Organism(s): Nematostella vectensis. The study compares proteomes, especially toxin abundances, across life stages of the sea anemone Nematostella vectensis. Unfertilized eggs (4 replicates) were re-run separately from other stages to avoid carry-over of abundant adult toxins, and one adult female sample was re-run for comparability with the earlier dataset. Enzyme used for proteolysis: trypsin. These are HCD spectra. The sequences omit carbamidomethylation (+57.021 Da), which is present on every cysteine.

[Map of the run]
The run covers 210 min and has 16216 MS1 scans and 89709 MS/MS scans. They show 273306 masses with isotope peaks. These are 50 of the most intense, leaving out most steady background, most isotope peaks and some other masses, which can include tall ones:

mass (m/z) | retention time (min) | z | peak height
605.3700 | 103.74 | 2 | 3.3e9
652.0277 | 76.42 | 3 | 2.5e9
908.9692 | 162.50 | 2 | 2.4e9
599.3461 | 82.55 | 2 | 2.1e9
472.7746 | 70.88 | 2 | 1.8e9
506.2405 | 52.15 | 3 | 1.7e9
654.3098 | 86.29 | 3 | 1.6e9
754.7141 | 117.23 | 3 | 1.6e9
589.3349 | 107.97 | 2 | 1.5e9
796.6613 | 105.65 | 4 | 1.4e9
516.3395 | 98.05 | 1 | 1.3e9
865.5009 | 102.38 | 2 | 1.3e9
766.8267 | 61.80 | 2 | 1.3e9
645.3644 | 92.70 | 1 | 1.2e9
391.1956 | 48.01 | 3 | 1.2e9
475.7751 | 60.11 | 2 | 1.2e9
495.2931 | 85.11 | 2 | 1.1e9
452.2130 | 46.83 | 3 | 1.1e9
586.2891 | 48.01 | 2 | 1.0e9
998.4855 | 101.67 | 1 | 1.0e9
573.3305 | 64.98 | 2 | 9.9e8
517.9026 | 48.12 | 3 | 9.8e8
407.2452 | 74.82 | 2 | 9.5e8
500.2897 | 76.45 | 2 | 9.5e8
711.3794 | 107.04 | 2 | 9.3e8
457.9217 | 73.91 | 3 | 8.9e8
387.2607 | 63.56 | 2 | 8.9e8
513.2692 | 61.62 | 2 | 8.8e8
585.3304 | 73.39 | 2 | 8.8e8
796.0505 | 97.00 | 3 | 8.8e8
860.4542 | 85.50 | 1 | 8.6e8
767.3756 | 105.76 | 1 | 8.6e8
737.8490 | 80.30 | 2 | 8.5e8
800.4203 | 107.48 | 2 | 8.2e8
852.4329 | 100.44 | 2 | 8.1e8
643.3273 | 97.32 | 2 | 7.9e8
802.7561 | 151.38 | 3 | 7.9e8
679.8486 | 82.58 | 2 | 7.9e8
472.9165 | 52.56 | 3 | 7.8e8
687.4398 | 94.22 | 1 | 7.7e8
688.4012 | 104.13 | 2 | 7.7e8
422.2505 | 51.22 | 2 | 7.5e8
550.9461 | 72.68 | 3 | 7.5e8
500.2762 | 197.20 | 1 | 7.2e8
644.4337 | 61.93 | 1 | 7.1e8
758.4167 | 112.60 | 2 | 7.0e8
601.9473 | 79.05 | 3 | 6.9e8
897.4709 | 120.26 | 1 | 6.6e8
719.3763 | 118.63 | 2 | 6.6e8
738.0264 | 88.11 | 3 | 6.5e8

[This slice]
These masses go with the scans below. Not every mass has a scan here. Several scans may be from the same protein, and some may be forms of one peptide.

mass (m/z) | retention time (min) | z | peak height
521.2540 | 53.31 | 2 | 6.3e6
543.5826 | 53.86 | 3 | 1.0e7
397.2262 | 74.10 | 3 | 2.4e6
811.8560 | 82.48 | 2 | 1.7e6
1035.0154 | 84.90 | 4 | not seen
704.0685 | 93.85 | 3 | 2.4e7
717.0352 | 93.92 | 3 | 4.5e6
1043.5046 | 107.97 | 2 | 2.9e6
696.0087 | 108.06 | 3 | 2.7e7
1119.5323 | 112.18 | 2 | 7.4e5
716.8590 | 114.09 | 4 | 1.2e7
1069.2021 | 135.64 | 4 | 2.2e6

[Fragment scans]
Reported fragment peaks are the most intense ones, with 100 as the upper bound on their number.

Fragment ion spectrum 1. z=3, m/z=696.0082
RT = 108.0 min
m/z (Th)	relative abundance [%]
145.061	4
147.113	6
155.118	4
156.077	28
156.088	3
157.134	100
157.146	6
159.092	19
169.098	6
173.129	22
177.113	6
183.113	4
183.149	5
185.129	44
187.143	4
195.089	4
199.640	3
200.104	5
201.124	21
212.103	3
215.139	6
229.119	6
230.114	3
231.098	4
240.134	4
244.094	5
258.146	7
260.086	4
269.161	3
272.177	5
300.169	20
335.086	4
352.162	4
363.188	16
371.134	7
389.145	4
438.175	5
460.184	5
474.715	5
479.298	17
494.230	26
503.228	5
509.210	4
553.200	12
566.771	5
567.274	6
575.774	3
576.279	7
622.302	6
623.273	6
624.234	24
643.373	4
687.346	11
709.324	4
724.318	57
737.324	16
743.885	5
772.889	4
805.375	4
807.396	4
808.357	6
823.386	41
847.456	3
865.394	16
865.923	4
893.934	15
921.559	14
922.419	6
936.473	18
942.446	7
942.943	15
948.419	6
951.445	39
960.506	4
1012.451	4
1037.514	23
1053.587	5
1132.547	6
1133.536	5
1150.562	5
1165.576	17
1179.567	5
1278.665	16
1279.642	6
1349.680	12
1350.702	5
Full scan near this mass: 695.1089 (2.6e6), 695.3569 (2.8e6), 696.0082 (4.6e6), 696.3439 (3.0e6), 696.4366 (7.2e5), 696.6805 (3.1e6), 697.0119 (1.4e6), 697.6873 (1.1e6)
Fragment assignments: a2 = 157.134; y6 = 724.318; b2 = 185.129; y7 = 823.386; y18^2 = 951.445; y4 = 494.230; y9 = 1037.514; int(VT-CO) = 173.129; int(VT) = 201.124; y8 = 936.473; y10 = 1165.576; y3 = 363.188; y11 = 1278.665; b8 = 737.324; y17^2 = 893.934; y18-NH3^2 = 942.943; y12 = 1349.680; y18-H2O^2 = 942.446; y2-H2O = 258.146; int(LD) = 229.119; int(TL) = 215.139; y5 = 623.273; b12-H2O = 1132.547; b9 = 808.357; y1 = 147.113; b12-NH3^2 = 567.274; b12-NH3 = 1133.536; b12 = 1150.562; y13^2 = 743.885; int(DGA) = 244.094; b12-H2O^2 = 566.771; int(GH) = 195.089; y7-H2O = 805.375; int(TE) = 231.098; int(TL-CO) = 187.143; int(VT-H2O) = 183.113; a8 = 709.324; int(QT-H2O) = 212.103; b12^2 = 575.774; int(QT) = 230.114
Rank 1: ALDGADGHAIQTLVTEMSEK
Probability correct: 99%
From: NADH-ubiquinone oxidoreductase 75 kDa subunit, mitochondrial (NEMVEDRAFT_v1g226219, A7RI03)

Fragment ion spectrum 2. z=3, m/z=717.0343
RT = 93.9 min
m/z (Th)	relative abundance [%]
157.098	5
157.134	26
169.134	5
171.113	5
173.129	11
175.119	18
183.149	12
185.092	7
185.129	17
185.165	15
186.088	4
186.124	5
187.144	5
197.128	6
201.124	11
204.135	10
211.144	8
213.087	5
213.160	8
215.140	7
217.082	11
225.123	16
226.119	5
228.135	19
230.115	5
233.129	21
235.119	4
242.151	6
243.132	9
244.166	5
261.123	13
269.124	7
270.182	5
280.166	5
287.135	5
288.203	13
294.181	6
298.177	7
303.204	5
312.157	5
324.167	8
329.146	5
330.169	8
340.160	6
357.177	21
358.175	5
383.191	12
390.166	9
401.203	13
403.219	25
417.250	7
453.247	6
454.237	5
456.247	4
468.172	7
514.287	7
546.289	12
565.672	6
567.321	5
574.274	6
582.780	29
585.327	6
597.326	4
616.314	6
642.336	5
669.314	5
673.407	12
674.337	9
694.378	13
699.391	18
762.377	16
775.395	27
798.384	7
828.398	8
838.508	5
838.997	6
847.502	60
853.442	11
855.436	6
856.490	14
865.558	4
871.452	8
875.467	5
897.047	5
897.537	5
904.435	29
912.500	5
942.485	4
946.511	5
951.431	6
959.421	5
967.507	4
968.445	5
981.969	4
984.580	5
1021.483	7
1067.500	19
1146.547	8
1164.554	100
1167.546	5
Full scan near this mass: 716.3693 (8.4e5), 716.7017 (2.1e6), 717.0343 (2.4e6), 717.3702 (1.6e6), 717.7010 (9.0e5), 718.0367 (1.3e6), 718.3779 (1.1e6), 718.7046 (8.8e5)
Fragment assignments: y9 = 1164.554; y7 = 904.435; y9^2 = 582.780; y6 = 775.395; a2 = 157.134; y8 = 1067.500; y1 = 175.119; b2 = 185.129; y2 = 288.203; b4 = 401.203; b4-H2O = 383.191; y4 = 546.289; b9-H2O = 853.442; int(PYE) = 390.166; y9-H2O = 1146.547; b9 = 871.452; int(LSE) = 330.169; y3 = 417.250; int(GQT-H2O) = 269.124; b5 = 514.287; int(IAG) = 242.151; b6 = 585.327; int(GQT) = 287.135; int(AGQT) = 358.175; int(LSE-H2O) = 312.157; a3 = 244.166; b10-NH3 = 967.507
Rank 1: ALSEIAGQTLPYETQEEIR at M+1
Probability correct: 99%
From: NADH-ubiquinone oxidoreductase 75 kDa subunit, mitochondrial (NEMVEDRAFT_v1g226219, A7RI03)

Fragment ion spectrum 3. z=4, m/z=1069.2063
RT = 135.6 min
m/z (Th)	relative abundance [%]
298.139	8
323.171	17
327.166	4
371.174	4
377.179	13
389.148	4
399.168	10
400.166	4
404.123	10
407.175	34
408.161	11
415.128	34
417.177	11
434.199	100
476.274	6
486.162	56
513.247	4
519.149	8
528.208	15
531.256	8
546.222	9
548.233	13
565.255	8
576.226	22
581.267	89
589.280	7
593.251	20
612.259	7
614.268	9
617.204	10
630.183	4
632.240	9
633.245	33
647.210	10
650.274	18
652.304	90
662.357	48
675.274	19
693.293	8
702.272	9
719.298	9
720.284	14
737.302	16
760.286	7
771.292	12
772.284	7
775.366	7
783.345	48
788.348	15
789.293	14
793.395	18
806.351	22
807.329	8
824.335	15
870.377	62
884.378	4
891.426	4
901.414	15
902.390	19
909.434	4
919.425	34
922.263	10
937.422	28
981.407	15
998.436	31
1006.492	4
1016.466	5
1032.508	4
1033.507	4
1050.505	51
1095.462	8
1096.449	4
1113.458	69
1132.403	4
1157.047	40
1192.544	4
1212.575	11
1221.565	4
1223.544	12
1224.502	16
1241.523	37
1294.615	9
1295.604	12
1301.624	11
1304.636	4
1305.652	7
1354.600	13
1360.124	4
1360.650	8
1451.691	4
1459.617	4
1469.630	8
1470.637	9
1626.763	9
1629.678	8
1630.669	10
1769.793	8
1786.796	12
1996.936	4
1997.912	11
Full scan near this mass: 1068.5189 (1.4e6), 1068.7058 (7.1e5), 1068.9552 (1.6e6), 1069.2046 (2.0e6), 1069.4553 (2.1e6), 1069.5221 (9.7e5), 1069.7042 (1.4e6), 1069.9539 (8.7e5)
Fragment assignments: y4 = 434.199; y6 = 652.304; y5 = 581.267; y10 = 1113.458; y8 = 870.377; b9 = 1050.505; y7 = 783.345; y11 = 1241.523; int(MAFG) = 407.175; y9 = 998.436; b6-H2O = 675.274; y11-NH3 = 1224.502; b5-H2O = 528.208; y9-NH3 = 981.407; y12 = 1354.600; y3 = 377.179; y10-H2O^2 = 548.233; b15 = 1786.796; int(MEF) = 408.161; b4 = 417.177; int(CDQ) = 404.123; b4-H2O = 399.168; y14+i = 1630.669; y13+i = 1470.637; b5 = 546.222; b14 = 1626.763; y14 = 1629.678; b6 = 693.293; y10-H2O = 1095.462; y13 = 1469.630; y11-H2O^2 = 612.259; int(LDC) = 389.148; b17 = 1996.936; y10-NH3 = 1096.449; int(CPI) = 371.174
Rank 1: EGVMEFLLMNHPLDCPICDQGGECDLQDQSMAFGSDR at M+2
Probability correct: 98%
From: NADH-ubiquinone oxidoreductase 75 kDa subunit, mitochondrial (NEMVEDRAFT_v1g226219, A7RI03)

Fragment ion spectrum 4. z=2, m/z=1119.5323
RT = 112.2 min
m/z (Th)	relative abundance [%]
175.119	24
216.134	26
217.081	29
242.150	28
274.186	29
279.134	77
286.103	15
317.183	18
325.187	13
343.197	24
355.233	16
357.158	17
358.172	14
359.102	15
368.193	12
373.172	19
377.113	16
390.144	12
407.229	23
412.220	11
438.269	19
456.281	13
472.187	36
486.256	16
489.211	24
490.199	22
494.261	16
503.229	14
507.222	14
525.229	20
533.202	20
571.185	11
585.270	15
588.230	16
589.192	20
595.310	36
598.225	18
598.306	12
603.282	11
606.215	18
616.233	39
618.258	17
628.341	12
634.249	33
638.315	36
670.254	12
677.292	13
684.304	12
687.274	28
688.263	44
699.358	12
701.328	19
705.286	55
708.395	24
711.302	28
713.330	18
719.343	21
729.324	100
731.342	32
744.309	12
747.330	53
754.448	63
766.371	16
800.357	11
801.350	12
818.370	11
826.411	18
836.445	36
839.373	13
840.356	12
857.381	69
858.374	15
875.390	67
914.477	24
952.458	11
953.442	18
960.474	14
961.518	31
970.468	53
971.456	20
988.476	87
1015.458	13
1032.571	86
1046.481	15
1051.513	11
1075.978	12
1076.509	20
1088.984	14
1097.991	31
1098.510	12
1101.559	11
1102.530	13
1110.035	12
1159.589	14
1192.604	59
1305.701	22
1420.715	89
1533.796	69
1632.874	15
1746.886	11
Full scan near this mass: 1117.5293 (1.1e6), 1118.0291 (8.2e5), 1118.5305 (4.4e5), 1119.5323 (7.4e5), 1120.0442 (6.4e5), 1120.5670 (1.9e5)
Fragment assignments: y13 = 1420.715; y10 = 1032.571; y2 = 279.134; y14 = 1533.796; y11 = 1192.604; b7 = 705.286; b7-NH3 = 688.263; y5 = 595.310; y8 = 836.445; b2 = 217.081; int(GAL) = 242.150; b7-H2O = 687.274; y6 = 708.395; int(GALT) = 343.197; y3 = 407.229; y12 = 1305.701; b6-NH3 = 589.192; int(PVGAL) = 438.269; b6 = 606.215; int(TSK) = 317.183; int(CPV) = 357.158; y4 = 494.261; y15 = 1632.874; b10 = 1046.481; int(SGNV) = 358.172; int(PVGA) = 325.187; a7 = 677.292; int(MSGN) = 390.144; b8-NH3 = 801.350; b8 = 818.370; b8-H2O = 800.357
Rank 1: SEMSGNVIDLCPVGALTSKPY
Probability correct: 90%
From: NADH-ubiquinone oxidoreductase 75 kDa subunit, mitochondrial (NEMVEDRAFT_v1g226219, A7RI03)

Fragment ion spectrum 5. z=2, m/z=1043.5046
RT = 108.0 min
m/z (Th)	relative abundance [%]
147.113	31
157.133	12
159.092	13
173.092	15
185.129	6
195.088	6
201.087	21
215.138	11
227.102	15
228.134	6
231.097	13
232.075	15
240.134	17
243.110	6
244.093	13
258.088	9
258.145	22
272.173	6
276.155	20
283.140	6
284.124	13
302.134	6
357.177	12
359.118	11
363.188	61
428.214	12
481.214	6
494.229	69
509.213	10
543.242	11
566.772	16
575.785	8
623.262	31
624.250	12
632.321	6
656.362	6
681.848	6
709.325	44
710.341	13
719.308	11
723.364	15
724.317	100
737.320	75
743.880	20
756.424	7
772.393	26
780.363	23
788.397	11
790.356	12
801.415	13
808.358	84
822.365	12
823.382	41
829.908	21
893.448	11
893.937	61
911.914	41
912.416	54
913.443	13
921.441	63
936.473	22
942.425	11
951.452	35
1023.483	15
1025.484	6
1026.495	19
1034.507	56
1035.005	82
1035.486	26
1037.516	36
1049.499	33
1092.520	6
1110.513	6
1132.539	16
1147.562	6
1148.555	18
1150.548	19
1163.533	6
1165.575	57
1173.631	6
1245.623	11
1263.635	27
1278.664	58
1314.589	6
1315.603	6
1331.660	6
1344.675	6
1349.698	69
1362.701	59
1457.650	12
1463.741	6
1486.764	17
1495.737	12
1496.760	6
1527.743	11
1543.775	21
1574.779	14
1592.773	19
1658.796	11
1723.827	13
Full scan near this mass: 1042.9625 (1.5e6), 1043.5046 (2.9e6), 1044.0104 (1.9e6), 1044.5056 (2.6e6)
Same neutral mass as scan 1, at another charge and at about the same time. Recurring here: scan 1's y8, y9, y10, y11, y12, y13^2, y17^2 and y18^2.
Fragment assignments: y6 = 724.317; b9 = 808.358; precursor-NH3^2 = 1035.005; b8 = 737.320; y4 = 494.229; y12 = 1349.698; b10 = 921.441; y3 = 363.188; y17^2 = 893.937; b14 = 1362.701; y11 = 1278.664; y10 = 1165.575; precursor-H2O^2 = 1034.507; a8 = 709.325; y7 = 823.382; y9 = 1037.516; y18^2 = 951.452; b11 = 1049.499; y5 = 623.262; y1 = 147.113; b13 = 1263.635; y14^2 = 772.393; a9 = 780.363; y8 = 936.473; y2-H2O = 258.145; y14 = 1543.775; y15^2 = 829.908; y13^2 = 743.880; y2 = 276.155; b12 = 1150.548; b16 = 1592.773; y10-NH3 = 1148.555; y13 = 1486.764; b12-H2O = 1132.539; b12-H2O^2 = 566.772; b15-H2O^2 = 723.364; b16-H2O = 1574.779; int(DGA) = 244.093; b17 = 1723.827; int(TE) = 231.097; a2 = 157.133; b9-H2O = 790.356; b4 = 357.177; b5 = 428.214; int(DGAD) = 359.118; y15 = 1658.796; a10 = 893.448; b13-H2O = 1245.623; b8-H2O = 719.308; int(TL) = 215.138; b6 = 543.242; b12^2 = 575.785; b15 = 1463.741; b2 = 185.129; b14^2 = 681.848; b13^2 = 632.321; b14-H2O = 1344.675; y10-H2O = 1147.562; int(GH) = 195.088
Rank 1: ALDGADGHAIQTLVTEMSEK
Probability correct: 90%
From: NADH-ubiquinone oxidoreductase 75 kDa subunit, mitochondrial (NEMVEDRAFT_v1g226219, A7RI03)

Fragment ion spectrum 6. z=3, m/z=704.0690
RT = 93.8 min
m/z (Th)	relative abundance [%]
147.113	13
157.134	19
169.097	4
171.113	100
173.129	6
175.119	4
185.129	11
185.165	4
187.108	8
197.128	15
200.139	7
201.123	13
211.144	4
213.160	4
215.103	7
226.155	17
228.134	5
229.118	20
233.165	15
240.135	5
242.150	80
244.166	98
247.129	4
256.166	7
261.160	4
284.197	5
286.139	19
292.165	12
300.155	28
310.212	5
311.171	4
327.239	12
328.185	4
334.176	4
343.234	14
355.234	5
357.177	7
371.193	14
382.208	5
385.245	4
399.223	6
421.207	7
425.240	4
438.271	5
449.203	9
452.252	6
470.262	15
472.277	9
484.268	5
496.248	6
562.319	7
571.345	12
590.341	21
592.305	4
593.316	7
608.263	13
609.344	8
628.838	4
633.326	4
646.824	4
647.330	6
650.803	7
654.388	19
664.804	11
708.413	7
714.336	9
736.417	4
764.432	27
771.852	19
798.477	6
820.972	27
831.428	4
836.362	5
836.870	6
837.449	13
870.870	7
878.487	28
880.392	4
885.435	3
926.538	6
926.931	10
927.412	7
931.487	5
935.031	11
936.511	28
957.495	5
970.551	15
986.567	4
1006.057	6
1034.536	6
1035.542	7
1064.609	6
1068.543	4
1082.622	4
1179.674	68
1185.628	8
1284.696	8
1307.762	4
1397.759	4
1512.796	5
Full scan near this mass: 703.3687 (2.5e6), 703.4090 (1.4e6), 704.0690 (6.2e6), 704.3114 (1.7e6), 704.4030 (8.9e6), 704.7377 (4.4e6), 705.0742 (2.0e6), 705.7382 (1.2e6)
Fragment assignments: b2 = 171.113; y2 = 244.166; b3 = 242.150; y11 = 1179.674; y16^2 = 878.487; int(ALD) = 300.155; y15^2 = 820.972; y14^2 = 764.432; y11^2 = 590.341; int(LD) = 229.118; int(AL-CO) = 157.134; int(DLG) = 286.139; y12^2 = 654.388; y2-H2O = 226.155; y18^2 = 970.551; b5 = 470.262; int(VP) = 197.128; int(AALD) = 371.193; y3 = 343.234; int(LD-CO) = 201.123; y1 = 147.113; y5 = 571.345; a4 = 327.239; int(YK) = 292.165; int(AL) = 185.129; y17^2 = 935.031; int(DLGY) = 449.203; y4 = 472.277; int(AAL) = 256.166; int(VQ-CO) = 200.139; y10-H2O = 1064.609; int(LDLG) = 399.223; y8 = 926.538; int(PGVQN) = 496.248; b5-H2O = 452.252; y7 = 798.477; y19^2 = 1006.057; int(VQ) = 228.134; int(PGVQ) = 382.208; b4 = 355.234; int(LGY) = 334.176; y12 = 1307.762; int(VEV) = 328.185; int(VEVP) = 425.240; y10 = 1082.622; int(IV-CO) = 185.165; int(IV) = 213.160
Rank 1: VAALDLGYKPGVQNIVEVPK
Probability correct: 99%
From: NADH-ubiquinone oxidoreductase 75 kDa subunit, mitochondrial (NEMVEDRAFT_v1g226219, A7RI03)

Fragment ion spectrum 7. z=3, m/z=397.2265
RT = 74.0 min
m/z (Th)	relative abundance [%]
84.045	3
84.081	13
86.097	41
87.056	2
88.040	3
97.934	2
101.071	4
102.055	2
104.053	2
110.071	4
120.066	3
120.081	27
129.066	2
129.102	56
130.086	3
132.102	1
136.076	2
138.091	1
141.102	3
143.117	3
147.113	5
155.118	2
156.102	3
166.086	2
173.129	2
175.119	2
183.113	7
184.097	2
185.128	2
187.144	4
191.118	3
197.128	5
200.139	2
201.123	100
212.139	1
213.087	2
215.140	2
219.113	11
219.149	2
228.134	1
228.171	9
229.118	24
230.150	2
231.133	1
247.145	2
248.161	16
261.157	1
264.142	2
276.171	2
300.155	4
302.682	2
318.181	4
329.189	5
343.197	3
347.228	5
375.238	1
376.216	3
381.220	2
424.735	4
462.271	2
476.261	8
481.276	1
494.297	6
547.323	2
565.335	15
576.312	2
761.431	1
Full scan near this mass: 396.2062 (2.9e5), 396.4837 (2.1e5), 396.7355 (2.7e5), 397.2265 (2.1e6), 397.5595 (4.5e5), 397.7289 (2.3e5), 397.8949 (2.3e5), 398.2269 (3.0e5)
Fragment assignments: a2 = 201.123; y1-H2O = 129.102; imm. L/I = 86.097; imm. F = 120.081; b2 = 229.118; imm. K-NH3 = 84.081; int(FA) = 219.113; y3^2 = 183.113; y1 = 147.113; y8^2 = 424.735; int(FA-CO) = 191.118; a1 = 88.040; y1-NH3 = 130.086; imm. N = 87.056; y5 = 576.312; y2-H2O = 200.139; y7^2 = 381.220; y4 = 462.271; y9^2 = 481.276; y7 = 761.431
Rank 1: DILSGKNPFAK
Probability correct: 90%
From: NADH-ubiquinone oxidoreductase 75 kDa subunit, mitochondrial (NEMVEDRAFT_v1g226219, A7RI03)

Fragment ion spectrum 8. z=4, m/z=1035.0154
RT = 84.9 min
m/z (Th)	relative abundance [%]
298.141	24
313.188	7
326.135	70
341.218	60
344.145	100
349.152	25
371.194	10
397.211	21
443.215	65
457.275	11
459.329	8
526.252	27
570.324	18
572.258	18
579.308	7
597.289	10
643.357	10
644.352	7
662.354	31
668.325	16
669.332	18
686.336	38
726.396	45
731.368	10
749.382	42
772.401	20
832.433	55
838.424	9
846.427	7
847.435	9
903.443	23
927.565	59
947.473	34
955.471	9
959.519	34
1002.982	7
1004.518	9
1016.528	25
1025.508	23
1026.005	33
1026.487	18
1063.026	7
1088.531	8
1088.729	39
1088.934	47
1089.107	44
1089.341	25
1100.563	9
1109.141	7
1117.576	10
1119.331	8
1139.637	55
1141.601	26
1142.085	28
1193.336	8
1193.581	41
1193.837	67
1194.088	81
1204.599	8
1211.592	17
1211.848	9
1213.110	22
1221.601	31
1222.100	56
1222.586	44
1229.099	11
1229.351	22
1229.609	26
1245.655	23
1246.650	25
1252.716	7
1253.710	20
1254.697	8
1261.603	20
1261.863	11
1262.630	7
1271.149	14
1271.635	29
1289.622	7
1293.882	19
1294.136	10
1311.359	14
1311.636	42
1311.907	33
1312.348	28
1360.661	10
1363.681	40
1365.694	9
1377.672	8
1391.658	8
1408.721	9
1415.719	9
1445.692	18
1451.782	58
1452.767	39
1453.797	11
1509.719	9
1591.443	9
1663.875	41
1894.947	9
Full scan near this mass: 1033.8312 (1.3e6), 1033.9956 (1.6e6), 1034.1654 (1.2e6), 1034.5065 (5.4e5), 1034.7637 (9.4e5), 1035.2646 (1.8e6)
Fragment assignments: y9 = 927.565; y14 = 1451.782; y23^2+i = 1222.100; y11 = 1139.637; y16^2 = 832.433; y14^2 = 726.396; b6 = 749.382; y16 = 1663.875; y26^2 = 1363.681; y18^2 = 947.473; b8 = 959.519; y23^2 = 1221.601; b5 = 662.354; y22^2 = 1141.601; b9 = 1016.528; b12+i = 1246.650; int(YGQ) = 349.152; b12 = 1245.655; y11^2 = 570.324; y24^2 = 1271.149; b10 = 1117.576; b6-H2O = 731.368; int(QEL) = 371.194; b10-NH3 = 1100.563; b7+i = 847.435; b13 = 1408.721; b16-NH3^2 = 838.424; y4 = 459.329; b13-NH3 = 1391.658; b7 = 846.427; y24-NH3^2 = 1262.630; b5-H2O = 644.352
Rank 1: KYQELSPIGTGAYGQVCSSTITEPDPTNPDGPNTVAIKK at M+3
Probability correct: 75%
Could also be: KYQELSPIGTGAYGQ(deam)VCSSTITEPDPTNPDGPNTVAIKK at M+2 (10%)
The 1 Da shift has two readings: isotope or deamidation.
From: mitogen-activated protein kinase (NEMVEDRAFT_v1g180219, A7RNM4)

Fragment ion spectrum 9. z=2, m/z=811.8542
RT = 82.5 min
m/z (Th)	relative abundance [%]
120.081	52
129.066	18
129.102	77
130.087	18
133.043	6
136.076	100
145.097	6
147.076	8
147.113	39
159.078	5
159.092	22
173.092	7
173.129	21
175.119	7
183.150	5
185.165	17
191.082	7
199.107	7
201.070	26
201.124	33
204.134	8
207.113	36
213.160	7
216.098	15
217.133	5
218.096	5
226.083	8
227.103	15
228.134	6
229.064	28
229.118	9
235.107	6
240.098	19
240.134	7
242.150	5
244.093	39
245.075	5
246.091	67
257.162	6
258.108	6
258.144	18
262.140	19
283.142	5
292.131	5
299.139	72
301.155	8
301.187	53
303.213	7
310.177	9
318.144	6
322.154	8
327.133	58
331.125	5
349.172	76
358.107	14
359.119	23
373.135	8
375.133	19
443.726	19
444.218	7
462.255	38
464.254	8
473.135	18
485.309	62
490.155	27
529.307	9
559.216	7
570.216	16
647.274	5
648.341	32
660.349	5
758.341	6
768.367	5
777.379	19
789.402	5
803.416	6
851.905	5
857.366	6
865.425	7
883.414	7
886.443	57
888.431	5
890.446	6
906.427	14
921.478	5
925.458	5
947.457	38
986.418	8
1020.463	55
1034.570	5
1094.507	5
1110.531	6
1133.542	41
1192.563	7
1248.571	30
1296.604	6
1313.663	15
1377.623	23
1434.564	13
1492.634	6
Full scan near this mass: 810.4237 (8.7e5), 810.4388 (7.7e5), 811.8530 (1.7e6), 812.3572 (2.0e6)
Fragment assignments: y1-H2O = 129.102; y3 = 349.172; b2 = 246.091; y8 = 1020.463; y9 = 1133.542; y1 = 147.113; y4 = 462.255; y5 = 648.341; y10 = 1248.571; b2-NH3 = 229.064; b4 = 490.155; int(NED) = 359.119; y11 = 1377.623; imm. W = 159.092; y6 = 777.379; b3 = 375.133; y2 = 262.140; b4-NH3 = 473.135; y1-NH3 = 130.087; b3-NH3 = 358.107; y7 = 906.427; int(NEE) = 373.135; int(NEEW) = 559.216; a2 = 218.096
Rank 1: MNEDINEEWISDK
Probability correct: 99%
From: NADH-ubiquinone oxidoreductase 75 kDa subunit, mitochondrial (NEMVEDRAFT_v1g226219, A7RI03)

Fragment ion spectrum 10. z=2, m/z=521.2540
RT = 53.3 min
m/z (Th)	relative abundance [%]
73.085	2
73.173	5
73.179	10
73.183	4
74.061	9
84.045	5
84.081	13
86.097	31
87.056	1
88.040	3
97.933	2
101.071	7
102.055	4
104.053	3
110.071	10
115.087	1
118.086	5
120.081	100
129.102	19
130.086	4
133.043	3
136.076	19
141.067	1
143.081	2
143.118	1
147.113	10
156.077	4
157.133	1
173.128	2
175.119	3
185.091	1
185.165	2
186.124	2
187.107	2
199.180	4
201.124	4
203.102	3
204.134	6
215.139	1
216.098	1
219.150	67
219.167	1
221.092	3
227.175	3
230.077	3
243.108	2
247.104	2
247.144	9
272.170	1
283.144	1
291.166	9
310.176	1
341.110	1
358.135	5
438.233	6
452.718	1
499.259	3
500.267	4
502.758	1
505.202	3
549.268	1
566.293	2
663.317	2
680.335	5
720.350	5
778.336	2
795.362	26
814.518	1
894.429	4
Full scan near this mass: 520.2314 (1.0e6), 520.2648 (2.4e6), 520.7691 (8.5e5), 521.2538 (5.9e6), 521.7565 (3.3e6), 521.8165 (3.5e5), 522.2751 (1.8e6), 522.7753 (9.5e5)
Fragment assignments: imm. F = 120.081; a2 = 219.150; y7 = 795.362; y1-H2O = 129.102; imm. K-NH3 = 84.081; y1 = 147.113; y3 = 291.166; b2 = 247.144; imm. Q = 101.071; y4 = 438.233; y2 = 204.134; int(DNQ) = 358.135; imm. Q-NH3 = 84.045; y6 = 680.335; y1-NH3 = 130.086; y8 = 894.429; imm. D = 88.040; int(DNQF) = 505.202; int(DN) = 230.077; y2-NH3 = 187.107; y2-H2O = 186.124; y7-NH3 = 778.336; y5 = 566.293; int(NQ) = 243.108; imm. N = 87.056; y5-NH3 = 549.268
Rank 1: FVDNQFSGK
Probability correct: 99%
From: NADH-ubiquinone oxidoreductase 75 kDa subunit, mitochondrial (NEMVEDRAFT_v1g226219, A7RI03)

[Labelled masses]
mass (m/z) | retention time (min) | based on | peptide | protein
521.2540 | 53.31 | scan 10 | FVDNQFSGK | NADH-ubiquinone oxidoreductase 75 kDa subunit, mitochondrial (A7RI03)
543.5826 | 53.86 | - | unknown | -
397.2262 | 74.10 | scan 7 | DILSGKNPFAK | NADH-ubiquinone oxidoreductase 75 kDa subunit, mitochondrial (A7RI03)
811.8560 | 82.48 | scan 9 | MNEDINEEWISDK | NADH-ubiquinone oxidoreductase 75 kDa subunit, mitochondrial (A7RI03)
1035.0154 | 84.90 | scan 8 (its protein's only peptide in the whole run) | KYQELSPIGTGAYGQVCSSTITEPDPTNPDGPNTVAIKK at M+3 (uncertain) | mitogen-activated protein kinase (A7RNM4) (rests on one peptide)
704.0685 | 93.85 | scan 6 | VAALDLGYKPGVQNIVEVPK | NADH-ubiquinone oxidoreductase 75 kDa subunit, mitochondrial (A7RI03)
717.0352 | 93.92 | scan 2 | ALSEIAGQTLPYETQEEIR at M+1 | NADH-ubiquinone oxidoreductase 75 kDa subunit, mitochondrial (A7RI03)
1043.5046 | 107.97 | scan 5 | ALDGADGHAIQTLVTEMSEK | NADH-ubiquinone oxidoreductase 75 kDa subunit, mitochondrial (A7RI03)
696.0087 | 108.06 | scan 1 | ALDGADGHAIQTLVTEMSEK | NADH-ubiquinone oxidoreductase 75 kDa subunit, mitochondrial (A7RI03)
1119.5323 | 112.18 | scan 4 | SEMSGNVIDLCPVGALTSKPY | NADH-ubiquinone oxidoreductase 75 kDa subunit, mitochondrial (A7RI03)
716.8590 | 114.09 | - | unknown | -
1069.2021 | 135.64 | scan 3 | EGVMEFLLMNHPLDCPICDQGGECDLQDQSMAFGSDR at M+2 | NADH-ubiquinone oxidoreductase 75 kDa subunit, mitochondrial (A7RI03)

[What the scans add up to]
- Scans 1, 2, 3, 4, 5, 6, 7, 9 and 10: 8 peptides of NADH-ubiquinone oxidoreductase 75 kDa subunit, mitochondrial (NEMVEDRAFT_v1g226219, A7RI03). These scans cover residues 118-154, 157-165, 224-244, 285-297, 462-472, 488-507, 531-550 and 632-650 of its 725 residues.